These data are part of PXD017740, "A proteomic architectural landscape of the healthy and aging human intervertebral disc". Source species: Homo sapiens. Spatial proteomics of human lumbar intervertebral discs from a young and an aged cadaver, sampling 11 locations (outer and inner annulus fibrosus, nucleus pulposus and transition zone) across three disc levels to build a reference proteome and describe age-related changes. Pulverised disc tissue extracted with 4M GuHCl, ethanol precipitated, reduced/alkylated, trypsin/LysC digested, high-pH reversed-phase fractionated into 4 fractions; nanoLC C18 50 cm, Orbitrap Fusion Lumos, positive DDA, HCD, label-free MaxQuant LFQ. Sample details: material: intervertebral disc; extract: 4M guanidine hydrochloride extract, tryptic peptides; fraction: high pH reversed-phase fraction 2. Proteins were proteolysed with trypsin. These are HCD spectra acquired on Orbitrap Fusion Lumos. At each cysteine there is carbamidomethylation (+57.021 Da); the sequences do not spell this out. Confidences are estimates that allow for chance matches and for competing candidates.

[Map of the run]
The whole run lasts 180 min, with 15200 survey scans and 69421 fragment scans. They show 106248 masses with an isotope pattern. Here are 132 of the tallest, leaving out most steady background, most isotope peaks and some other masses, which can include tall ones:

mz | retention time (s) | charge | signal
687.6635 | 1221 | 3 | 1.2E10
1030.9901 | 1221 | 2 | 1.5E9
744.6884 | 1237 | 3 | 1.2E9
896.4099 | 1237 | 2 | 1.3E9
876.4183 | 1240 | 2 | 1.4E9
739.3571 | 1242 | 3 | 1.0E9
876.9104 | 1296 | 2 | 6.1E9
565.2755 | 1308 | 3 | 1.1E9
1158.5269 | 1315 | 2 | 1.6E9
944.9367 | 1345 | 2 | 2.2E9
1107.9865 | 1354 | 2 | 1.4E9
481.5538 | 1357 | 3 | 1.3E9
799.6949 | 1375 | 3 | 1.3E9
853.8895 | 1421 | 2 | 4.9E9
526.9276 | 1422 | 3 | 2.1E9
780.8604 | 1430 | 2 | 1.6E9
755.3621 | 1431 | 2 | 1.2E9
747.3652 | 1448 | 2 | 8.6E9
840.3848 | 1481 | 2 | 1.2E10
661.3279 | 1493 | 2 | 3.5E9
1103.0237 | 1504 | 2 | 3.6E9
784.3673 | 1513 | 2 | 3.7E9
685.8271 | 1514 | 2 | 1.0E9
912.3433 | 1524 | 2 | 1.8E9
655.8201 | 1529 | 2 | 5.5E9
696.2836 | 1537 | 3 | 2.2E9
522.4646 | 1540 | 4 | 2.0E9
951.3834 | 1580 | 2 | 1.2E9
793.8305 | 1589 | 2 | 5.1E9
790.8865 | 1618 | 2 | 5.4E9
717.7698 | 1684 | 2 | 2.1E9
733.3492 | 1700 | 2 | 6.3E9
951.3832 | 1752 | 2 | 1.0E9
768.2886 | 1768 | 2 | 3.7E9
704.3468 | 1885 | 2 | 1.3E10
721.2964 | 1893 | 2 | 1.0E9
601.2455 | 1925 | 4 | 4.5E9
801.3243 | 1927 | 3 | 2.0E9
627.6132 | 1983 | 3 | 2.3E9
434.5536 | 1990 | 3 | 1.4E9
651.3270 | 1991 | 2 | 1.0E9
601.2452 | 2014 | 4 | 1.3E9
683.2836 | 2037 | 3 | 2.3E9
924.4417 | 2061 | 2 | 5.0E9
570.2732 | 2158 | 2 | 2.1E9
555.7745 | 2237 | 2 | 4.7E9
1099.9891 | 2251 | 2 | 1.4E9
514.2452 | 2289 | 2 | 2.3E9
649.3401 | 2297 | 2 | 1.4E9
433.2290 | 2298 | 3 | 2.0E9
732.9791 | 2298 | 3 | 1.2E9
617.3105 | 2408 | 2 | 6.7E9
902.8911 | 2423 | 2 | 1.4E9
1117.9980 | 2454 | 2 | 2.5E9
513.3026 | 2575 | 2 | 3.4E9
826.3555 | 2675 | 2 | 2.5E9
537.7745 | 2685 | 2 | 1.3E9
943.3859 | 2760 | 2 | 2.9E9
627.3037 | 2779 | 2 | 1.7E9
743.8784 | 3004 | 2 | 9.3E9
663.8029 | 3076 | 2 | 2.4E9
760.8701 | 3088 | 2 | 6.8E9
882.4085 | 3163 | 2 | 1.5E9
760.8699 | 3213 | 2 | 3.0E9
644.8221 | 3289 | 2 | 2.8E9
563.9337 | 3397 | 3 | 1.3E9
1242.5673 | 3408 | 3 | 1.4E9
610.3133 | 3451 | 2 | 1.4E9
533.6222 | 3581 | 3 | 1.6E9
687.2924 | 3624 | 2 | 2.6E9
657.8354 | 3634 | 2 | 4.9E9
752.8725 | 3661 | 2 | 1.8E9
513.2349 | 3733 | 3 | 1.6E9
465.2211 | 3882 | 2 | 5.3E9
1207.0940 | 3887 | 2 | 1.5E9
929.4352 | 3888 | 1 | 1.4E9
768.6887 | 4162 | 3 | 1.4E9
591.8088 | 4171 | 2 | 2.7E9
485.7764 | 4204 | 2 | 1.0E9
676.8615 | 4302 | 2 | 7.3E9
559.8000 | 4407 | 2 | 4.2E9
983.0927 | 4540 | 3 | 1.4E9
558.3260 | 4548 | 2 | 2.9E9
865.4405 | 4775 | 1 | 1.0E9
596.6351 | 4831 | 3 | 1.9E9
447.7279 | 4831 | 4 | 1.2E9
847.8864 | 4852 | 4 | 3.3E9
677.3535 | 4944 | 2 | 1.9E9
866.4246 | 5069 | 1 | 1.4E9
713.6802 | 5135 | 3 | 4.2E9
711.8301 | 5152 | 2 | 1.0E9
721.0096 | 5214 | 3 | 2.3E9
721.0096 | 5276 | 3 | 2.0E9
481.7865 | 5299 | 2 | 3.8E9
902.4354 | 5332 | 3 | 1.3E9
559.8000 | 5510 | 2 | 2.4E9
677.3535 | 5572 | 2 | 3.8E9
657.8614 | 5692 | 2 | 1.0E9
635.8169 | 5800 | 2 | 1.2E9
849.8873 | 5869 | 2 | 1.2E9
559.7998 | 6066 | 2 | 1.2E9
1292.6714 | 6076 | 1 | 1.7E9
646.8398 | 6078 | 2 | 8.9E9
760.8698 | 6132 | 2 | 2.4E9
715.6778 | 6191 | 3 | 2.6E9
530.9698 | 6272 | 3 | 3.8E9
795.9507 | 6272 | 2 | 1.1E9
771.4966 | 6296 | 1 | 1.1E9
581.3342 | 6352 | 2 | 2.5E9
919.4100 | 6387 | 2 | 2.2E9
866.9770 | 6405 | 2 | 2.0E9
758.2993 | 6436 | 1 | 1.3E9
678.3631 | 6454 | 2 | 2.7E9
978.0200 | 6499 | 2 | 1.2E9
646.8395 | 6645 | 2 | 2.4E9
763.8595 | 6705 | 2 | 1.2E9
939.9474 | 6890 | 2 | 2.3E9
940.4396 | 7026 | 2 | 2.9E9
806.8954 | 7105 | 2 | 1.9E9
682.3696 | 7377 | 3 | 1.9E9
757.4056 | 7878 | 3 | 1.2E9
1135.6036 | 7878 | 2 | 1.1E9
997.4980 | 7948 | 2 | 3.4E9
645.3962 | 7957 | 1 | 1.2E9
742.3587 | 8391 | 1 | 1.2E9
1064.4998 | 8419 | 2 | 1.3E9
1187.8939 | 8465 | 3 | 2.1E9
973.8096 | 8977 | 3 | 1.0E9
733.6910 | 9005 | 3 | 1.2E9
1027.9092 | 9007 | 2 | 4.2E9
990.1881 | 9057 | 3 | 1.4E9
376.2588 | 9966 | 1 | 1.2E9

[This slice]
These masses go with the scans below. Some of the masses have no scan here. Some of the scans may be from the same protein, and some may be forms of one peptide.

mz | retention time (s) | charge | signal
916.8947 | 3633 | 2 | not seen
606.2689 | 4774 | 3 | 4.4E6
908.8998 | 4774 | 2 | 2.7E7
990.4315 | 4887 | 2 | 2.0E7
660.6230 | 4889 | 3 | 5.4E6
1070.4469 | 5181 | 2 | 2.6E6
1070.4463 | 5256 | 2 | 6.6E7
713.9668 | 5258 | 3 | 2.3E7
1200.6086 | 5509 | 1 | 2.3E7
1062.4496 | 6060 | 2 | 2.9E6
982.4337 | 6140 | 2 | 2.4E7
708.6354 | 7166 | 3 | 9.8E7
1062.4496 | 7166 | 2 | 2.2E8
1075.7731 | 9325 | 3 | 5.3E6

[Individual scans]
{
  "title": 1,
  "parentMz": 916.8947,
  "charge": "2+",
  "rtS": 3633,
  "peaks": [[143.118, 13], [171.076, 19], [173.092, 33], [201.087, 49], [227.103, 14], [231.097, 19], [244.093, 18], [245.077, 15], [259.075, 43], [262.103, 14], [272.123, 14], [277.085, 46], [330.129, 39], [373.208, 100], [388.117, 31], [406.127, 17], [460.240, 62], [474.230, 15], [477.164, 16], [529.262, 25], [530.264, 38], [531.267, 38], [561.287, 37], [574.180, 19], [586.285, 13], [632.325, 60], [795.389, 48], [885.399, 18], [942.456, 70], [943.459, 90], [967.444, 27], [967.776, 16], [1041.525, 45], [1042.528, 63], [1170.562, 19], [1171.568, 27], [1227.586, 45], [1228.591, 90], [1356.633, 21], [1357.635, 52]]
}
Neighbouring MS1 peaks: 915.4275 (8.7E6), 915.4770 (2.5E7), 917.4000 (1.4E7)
Best candidate: AEEM(ox)EGEVFYATSPEK (prob. 99%)
Source protein: Aggrecan core protein (ACAN, P16112)
Assigned peaks: 173.092 a2; 201.087 b2; 227.103 internal-PE; 259.075 internal-EM(ox)-H2O; 277.085 internal-EM(ox); 330.129 b3; 373.208 y3; 388.117 internal-EEM(ox)-H2O; 406.127 internal-EEM(ox); 460.240 y4; 477.164 b4; 561.287 y5; 632.325 y6; 795.389 y7; 942.456 y8; 1041.525 y9; 1170.562 y10; 1171.568 y10 iso1; 1227.586 y11; 1356.633 y12

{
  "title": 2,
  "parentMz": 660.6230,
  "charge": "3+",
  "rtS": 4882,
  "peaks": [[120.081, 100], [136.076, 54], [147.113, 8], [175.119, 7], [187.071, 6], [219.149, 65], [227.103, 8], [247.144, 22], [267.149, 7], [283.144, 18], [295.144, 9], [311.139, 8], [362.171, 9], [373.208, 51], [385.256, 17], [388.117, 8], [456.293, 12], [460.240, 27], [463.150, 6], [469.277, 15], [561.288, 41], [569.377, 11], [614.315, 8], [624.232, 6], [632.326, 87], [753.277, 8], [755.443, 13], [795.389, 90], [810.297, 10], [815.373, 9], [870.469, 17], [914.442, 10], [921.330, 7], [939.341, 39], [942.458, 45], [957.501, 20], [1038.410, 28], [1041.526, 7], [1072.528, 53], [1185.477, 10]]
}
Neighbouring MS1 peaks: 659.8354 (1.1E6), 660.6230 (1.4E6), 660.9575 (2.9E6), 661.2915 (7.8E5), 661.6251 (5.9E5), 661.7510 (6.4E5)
Relative to scan 1, the neutral mass is about 147.07 Da heavier. Shared peaks include that scan's y3, y4, y5, y6, y7, y8 and y9. Shifted by that mass: that scan's b4 to 624.232 (b5 here).
Best candidate: FAEEM(ox)EGEVFYATSPEK (prob. 99%)
Source protein: Aggrecan core protein (ACAN, P16112)
Assigned peaks: 120.081 Imm-F; 136.076 Imm-Y; 147.113 y1; 187.071 internal-EG; 219.149 internal-VF-CO; 227.103 internal-PE; 247.144 internal-VF; 283.144 internal-FY-CO; 311.139 internal-FY; 373.208 y3; 460.240 y4; 463.150 internal-EM(ox)EG; 561.288 y5; 614.315 y6-H2O; 624.232 b5; 632.326 y6; 753.277 b6; 795.389 y7; 810.297 b7; 921.330 b8-H2O; 939.341 b8; 942.458 y8; 1038.410 b9; 1041.526 y9; 1185.477 b10

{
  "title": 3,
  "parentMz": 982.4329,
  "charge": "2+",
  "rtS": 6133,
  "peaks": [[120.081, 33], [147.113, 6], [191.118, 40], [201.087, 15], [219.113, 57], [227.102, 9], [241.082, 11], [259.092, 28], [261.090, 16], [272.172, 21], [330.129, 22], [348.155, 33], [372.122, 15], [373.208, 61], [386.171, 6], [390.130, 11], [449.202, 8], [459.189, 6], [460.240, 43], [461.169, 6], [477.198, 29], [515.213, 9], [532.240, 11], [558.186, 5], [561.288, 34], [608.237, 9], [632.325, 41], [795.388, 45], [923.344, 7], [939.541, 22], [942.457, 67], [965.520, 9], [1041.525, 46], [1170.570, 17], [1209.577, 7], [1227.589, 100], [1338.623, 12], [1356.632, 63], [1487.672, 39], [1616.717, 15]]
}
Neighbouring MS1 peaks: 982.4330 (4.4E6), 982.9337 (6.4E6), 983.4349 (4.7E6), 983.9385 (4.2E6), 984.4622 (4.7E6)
Compared with scan 2, this peptide measures about 16.00 Da lighter. Shared peaks include scan 2's y1, y3, y4, y5, y6, y7, y8 and y9. Moved by the same mass: that scan's b5 to 608.237, b8 to 923.344.
Best candidate: FAEEMEGEVFYATSPEK (prob. 99%)
Source protein: Aggrecan core protein (ACAN, P16112)
Assigned peaks: 120.081 Imm-F; 147.113 y1; 191.118 a2; 201.087 internal-AE; 219.113 b2; 227.102 internal-PE; 241.082 internal-EE-H2O; 259.092 internal-EE; 261.090 internal-EM; 330.129 internal-AEE; 348.155 b3; 372.122 internal-EEM-H2O; 373.208 y3; 390.130 internal-EEM; 449.202 a4; 459.189 b4-H2O; 460.240 y4; 461.169 internal-AEEM; 477.198 b4; 561.288 y5; 608.237 b5; 632.325 y6; 795.388 y7; 923.344 b8; 942.457 y8; 1041.525 y9; 1170.570 y10; 1209.577 y11-H2O; 1227.589 y11; 1338.623 y12-H2O; 1356.632 y12; 1487.672 y13; 1616.717 y14

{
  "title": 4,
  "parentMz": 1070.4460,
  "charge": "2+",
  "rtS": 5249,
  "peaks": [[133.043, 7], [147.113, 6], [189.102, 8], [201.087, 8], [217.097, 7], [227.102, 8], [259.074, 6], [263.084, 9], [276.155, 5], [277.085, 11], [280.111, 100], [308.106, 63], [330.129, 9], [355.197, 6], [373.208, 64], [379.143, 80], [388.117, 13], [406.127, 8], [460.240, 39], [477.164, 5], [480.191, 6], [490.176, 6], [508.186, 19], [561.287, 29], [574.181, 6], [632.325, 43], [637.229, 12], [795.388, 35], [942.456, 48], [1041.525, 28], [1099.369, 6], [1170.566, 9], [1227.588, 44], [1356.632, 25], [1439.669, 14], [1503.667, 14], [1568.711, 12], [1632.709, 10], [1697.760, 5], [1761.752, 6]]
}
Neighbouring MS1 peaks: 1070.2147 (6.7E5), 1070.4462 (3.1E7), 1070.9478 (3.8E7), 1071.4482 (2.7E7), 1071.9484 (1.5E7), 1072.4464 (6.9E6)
Compared with scan 2, this peptide measures about 160.03 Da heavier. The peaks in common include scan 2's y1, y3, y4, y5, y6, y7, y8 and y9. Shifted by that mass: that scan's b8 to 1099.369 (b9 here).
Best candidate: CFAEEM(ox)EGEVFYATSPEK (prob. 99%)
Source protein: Aggrecan core protein (ACAN, P16112)
Assigned peaks: 133.043 a1; 147.113 y1; 201.087 internal-AE; 227.102 internal-PE; 259.074 internal-EM(ox)-H2O; 276.155 y2; 277.085 internal-EM(ox); 280.111 a2; 308.106 b2; 330.129 internal-AEE; 355.197 y3-H2O; 373.208 y3; 379.143 b3; 388.117 internal-EEM(ox)-H2O; 406.127 internal-EEM(ox); 460.240 y4; 477.164 internal-AEEM(ox); 480.191 a4; 490.176 b4-H2O; 508.186 b4; 561.287 y5; 632.325 y6; 637.229 b5; 795.388 y7; 942.456 y8; 1041.525 y9; 1099.369 b9; 1170.566 y10; 1227.588 y11; 1356.632 y12; 1439.669 y13-CH4SO; 1503.667 y13; 1568.711 y14-CH4SO; 1632.709 y14; 1697.760 y15-CH4SO; 1761.752 y15

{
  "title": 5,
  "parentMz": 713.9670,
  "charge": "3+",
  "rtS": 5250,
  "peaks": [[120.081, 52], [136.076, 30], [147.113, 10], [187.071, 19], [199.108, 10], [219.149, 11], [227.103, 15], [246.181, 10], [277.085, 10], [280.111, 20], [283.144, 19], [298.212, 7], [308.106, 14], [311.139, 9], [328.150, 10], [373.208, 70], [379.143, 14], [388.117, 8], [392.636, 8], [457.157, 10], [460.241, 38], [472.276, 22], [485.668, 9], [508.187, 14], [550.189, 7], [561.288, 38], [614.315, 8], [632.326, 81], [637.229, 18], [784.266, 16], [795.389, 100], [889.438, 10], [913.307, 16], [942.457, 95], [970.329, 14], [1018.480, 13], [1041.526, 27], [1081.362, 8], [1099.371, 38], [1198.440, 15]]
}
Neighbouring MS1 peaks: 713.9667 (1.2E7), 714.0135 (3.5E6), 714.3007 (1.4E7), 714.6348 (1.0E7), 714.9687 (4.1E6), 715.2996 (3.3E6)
Same neutral mass as scan 4, in a different charge state and at about the same time. Recurring here: that scan's y1, y3, y4, y5, y6, y7, y8 and y9.
Best candidate: CFAEEM(ox)EGEVFYATSPEK (prob. 99%)
Source protein: Aggrecan core protein (ACAN, P16112)
Assigned peaks: 120.081 Imm-F; 136.076 Imm-Y; 147.113 y1; 187.071 internal-EG; 199.108 internal-PE-CO; 227.103 internal-PE; 277.085 internal-EM(ox); 280.111 a2; 283.144 internal-FY-CO; 308.106 b2; 311.139 internal-FY; 373.208 y3; 379.143 b3; 460.241 y4; 508.187 b4; 561.288 y5; 614.315 y6-H2O; 632.326 y6; 637.229 b5; 784.266 b6; 795.389 y7; 913.307 b7; 942.457 y8; 970.329 b8; 1041.526 y9; 1081.362 b9-H2O; 1099.371 b9; 1198.440 b10

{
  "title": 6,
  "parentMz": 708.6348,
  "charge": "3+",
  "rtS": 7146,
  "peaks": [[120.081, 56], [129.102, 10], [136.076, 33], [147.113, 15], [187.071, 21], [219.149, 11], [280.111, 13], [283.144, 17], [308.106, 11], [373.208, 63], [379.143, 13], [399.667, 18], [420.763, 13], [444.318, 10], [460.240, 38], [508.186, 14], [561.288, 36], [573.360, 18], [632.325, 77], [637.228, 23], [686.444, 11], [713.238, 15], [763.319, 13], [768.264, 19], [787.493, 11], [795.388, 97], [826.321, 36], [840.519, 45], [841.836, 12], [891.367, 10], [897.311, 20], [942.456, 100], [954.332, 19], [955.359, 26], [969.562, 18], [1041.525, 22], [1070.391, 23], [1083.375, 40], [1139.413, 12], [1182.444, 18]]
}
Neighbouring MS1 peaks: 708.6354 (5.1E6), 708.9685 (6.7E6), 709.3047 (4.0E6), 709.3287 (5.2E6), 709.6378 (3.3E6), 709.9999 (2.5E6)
Relative to scan 4, the neutral mass is about 15.99 Da lighter. Shared peaks include that scan's y1, y3, y4, y5, y6, y7, y8 and y9. Moved by the same mass: scan 4's b9 to 1083.375.
Best candidate: CFAEEMEGEVFYATSPEK (prob. 99%)
Source protein: Aggrecan core protein (ACAN, P16112)
Assigned peaks: 120.081 Imm-F; 129.102 y1-H2O; 136.076 Imm-Y; 147.113 y1; 187.071 internal-EG; 280.111 a2; 308.106 b2; 373.208 y3; 379.143 b3; 460.240 y4; 508.186 b4; 561.288 y5; 632.325 y6; 637.228 b5; 768.264 b6; 795.388 y7; 897.311 b7; 942.456 y8; 954.332 b8; 1041.525 y9; 1083.375 b9; 1182.444 b10

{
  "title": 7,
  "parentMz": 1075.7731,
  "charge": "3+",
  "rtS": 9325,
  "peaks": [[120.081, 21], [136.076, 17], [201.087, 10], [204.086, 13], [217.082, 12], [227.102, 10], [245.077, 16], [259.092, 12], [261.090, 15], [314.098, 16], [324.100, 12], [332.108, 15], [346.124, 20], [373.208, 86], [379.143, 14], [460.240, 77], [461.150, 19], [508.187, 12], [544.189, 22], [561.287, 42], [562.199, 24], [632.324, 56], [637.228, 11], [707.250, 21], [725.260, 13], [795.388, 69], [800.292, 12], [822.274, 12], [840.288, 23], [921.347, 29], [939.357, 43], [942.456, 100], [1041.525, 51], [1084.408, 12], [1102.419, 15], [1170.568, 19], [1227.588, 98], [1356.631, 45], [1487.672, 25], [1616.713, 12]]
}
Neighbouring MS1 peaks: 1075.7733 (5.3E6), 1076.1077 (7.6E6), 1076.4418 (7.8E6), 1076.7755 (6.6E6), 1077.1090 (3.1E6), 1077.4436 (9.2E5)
Against scan 6, the neutral mass is about 1101.41 Da heavier. Shared peaks include that scan's y3, y4, y5, y6, y7, y8 and y9.
Best candidate: DTN(deam)ETYDVYCFAEEMEGEVFYATSPEK (prob. 98%)
Source protein: Aggrecan core protein (ACAN, P16112)
Assigned peaks: 120.081 Imm-F; 136.076 Imm-Y; 201.087 internal-AE; 217.082 b2; 227.102 internal-PE; 245.077 internal-N(deam)E; 259.092 internal-EE; 261.090 internal-EM; 314.098 b3-H2O; 324.100 internal-YC; 332.108 b3; 346.124 internal-TN(deam)E; 373.208 y3; 379.143 internal-CFA; 460.240 y4; 461.150 b4; 508.187 internal-CFAE; 544.189 b5-H2O; 561.287 y5; 562.199 b5; 632.324 y6; 707.250 b6-H2O; 725.260 b6; 795.388 y7; 822.274 b7-H2O; 840.288 b7; 921.347 b8-H2O; 939.357 b8; 942.456 y8; 1041.525 y9; 1084.408 b9-H2O; 1102.419 b9; 1170.568 y10; 1227.588 y11; 1356.631 y12; 1487.672 y13; 1616.713 y14

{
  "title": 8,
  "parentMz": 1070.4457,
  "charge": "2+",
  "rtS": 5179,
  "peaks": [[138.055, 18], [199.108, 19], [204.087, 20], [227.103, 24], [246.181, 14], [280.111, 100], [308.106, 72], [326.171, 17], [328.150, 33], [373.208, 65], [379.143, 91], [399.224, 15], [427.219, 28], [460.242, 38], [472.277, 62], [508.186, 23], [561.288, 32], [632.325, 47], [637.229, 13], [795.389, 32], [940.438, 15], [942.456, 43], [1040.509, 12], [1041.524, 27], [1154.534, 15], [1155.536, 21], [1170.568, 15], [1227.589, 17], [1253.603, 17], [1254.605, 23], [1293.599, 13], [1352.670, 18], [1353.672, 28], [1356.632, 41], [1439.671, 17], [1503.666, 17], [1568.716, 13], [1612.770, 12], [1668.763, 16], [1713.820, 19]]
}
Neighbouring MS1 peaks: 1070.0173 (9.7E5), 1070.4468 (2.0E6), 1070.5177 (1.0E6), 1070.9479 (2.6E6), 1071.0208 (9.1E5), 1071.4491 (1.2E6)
The same precursor as scan 4. Shared peaks include scan 4's y6, y7, y8, y9, y10, y11, y12 and y13.
Best candidate: CFAEEM(ox)EGEVFYATSPEK (prob. 99%)
Source protein: Aggrecan core protein (ACAN, P16112)
Assigned peaks: 199.108 internal-PE-CO; 227.103 internal-PE; 280.111 a2; 308.106 b2; 373.208 y3; 379.143 b3; 460.242 y4; 508.186 b4; 561.288 y5; 632.325 y6; 637.229 b5; 795.389 y7; 942.456 y8; 1041.524 y9; 1170.568 y10; 1227.589 y11; 1356.632 y12; 1439.671 y13-CH4SO; 1503.666 y13; 1568.716 y14-CH4SO

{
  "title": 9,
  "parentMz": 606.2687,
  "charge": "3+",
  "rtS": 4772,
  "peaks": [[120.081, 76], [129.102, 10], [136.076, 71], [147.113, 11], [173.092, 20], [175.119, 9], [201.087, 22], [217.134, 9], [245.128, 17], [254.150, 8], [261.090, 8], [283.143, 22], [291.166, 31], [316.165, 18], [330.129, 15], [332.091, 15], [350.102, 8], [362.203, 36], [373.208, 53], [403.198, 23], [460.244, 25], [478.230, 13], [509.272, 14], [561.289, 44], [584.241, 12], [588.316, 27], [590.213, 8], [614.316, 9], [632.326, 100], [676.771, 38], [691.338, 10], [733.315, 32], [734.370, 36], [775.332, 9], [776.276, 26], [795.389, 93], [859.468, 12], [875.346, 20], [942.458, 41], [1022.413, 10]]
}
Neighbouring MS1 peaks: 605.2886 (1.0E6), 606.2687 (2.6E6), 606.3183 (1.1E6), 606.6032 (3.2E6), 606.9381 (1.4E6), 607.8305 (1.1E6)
Relative to scan 1, the neutral mass is about 15.99 Da lighter. Shared peaks include scan 1's b2, b3, y3, y4, y5, y6, y7 and y8.
Best candidate: AEEMEGEVFYATSPEK (prob. 99%)
Source protein: Aggrecan core protein (ACAN, P16112)
Assigned peaks: 120.081 Imm-F; 129.102 y1-H2O; 136.076 Imm-Y; 147.113 y1; 173.092 a2; 201.087 b2; 261.090 internal-EM; 330.129 b3; 373.208 y3; 460.244 y4; 561.289 y5; 590.213 b5; 614.316 y6-H2O; 632.326 y6; 776.276 b7; 795.389 y7; 875.346 b8; 942.458 y8; 1022.413 b9

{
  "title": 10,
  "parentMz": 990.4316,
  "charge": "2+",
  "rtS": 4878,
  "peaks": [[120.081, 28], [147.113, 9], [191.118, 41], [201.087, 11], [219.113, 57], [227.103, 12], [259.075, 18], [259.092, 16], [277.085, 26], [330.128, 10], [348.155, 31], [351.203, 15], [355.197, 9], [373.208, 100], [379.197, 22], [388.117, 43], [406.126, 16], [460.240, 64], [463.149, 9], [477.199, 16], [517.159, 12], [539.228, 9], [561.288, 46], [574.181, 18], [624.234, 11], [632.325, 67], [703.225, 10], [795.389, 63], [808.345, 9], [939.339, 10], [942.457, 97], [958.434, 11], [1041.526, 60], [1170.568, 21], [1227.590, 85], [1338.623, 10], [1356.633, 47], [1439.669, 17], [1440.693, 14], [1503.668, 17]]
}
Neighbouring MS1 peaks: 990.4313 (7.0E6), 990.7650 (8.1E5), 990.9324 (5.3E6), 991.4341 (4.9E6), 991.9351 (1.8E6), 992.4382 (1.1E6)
Same neutral mass as scan 2, in a different charge state and at about the same time. The peaks in common include scan 2's y1, y3, y4, y5, y6, y7, y8 and y9.
Best candidate: FAEEM(ox)EGEVFYATSPEK (prob. 99%)
Source protein: Aggrecan core protein (ACAN, P16112)
Assigned peaks: 120.081 Imm-F; 147.113 y1; 191.118 a2; 201.087 internal-AE; 219.113 b2; 227.103 internal-PE; 259.075 internal-EM(ox)-H2O; 259.092 internal-EE; 277.085 internal-EM(ox); 330.128 internal-AEE; 348.155 b3; 355.197 y3-H2O; 373.208 y3; 388.117 internal-EEM(ox)-H2O; 406.126 internal-EEM(ox); 460.240 y4; 463.149 internal-EM(ox)EG; 477.199 b4; 561.288 y5; 624.234 b5; 632.325 y6; 795.389 y7; 808.345 y14-NH3++; 939.339 b8; 942.457 y8; 958.434 precursor-CH4SO++; 1041.526 y9; 1170.568 y10; 1227.590 y11; 1338.623 y12-H2O; 1356.633 y12; 1439.669 y13-CH4SO; 1503.668 y13

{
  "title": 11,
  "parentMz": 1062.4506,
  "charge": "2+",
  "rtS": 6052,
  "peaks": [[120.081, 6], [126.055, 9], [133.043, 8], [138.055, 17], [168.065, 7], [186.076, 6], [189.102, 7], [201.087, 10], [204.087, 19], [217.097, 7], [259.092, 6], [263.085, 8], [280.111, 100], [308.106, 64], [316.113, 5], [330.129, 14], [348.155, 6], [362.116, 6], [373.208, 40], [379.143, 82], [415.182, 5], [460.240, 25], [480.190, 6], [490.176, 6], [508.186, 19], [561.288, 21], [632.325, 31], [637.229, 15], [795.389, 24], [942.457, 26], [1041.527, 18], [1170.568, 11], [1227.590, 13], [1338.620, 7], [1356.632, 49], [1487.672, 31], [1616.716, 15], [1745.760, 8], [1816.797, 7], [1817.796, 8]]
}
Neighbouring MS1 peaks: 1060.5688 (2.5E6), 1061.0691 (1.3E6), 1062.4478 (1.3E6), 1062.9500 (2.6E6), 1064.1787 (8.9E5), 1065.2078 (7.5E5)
Same neutral mass as scan 6, in a different charge state, but 18 min earlier. Recurring here: that scan's b5, y3, y4, y5, y6, y7, y8 and y9.
Best candidate: CFAEEMEGEVFYATSPEK (prob. 99%)
Source protein: Aggrecan core protein (ACAN, P16112)
Assigned peaks: 120.081 Imm-F; 133.043 a1; 201.087 internal-AE; 259.092 internal-EE; 280.111 a2; 308.106 b2; 316.113 internal-EGE; 330.129 internal-AEE; 348.155 internal-FAE; 373.208 y3; 379.143 b3; 415.182 internal-EGEV; 460.240 y4; 480.190 a4; 490.176 b4-H2O; 508.186 b4; 561.288 y5; 632.325 y6; 637.229 b5; 795.389 y7; 942.457 y8; 1041.527 y9; 1170.568 y10; 1227.590 y11; 1338.620 y12-H2O; 1356.632 y12; 1487.672 y13; 1616.716 y14; 1745.760 y15; 1816.797 y16; 1817.796 y16 iso1

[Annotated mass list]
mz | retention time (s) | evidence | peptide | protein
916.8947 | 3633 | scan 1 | AEEM(ox)EGEVFYATSPEK | ACAN
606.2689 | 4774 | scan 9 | AEEMEGEVFYATSPEK | ACAN
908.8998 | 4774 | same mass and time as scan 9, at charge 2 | AEEMEGEVFYATSPEK | ACAN
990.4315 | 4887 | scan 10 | FAEEM(ox)EGEVFYATSPEK | ACAN
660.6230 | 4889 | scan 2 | FAEEM(ox)EGEVFYATSPEK | ACAN
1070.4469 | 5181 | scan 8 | CFAEEM(ox)EGEVFYATSPEK | ACAN
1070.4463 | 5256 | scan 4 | CFAEEM(ox)EGEVFYATSPEK | ACAN
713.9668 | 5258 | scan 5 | CFAEEM(ox)EGEVFYATSPEK | ACAN
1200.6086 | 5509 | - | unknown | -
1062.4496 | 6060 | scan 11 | CFAEEMEGEVFYATSPEK | ACAN
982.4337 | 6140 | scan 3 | FAEEMEGEVFYATSPEK | ACAN
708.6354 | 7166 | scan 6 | CFAEEMEGEVFYATSPEK | ACAN
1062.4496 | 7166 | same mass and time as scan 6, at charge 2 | CFAEEMEGEVFYATSPEK | ACAN
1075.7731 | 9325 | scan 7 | DTN(deam)ETYDVYCFAEEMEGEVFYATSPEK | ACAN

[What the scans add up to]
- Scans 1, 2, 3, 4, 5, 6, 7, 8, 9, 10 and 11: 4 peptides of Aggrecan core protein (ACAN, P16112). These scans cover residues 237-263 of its 2530 residues.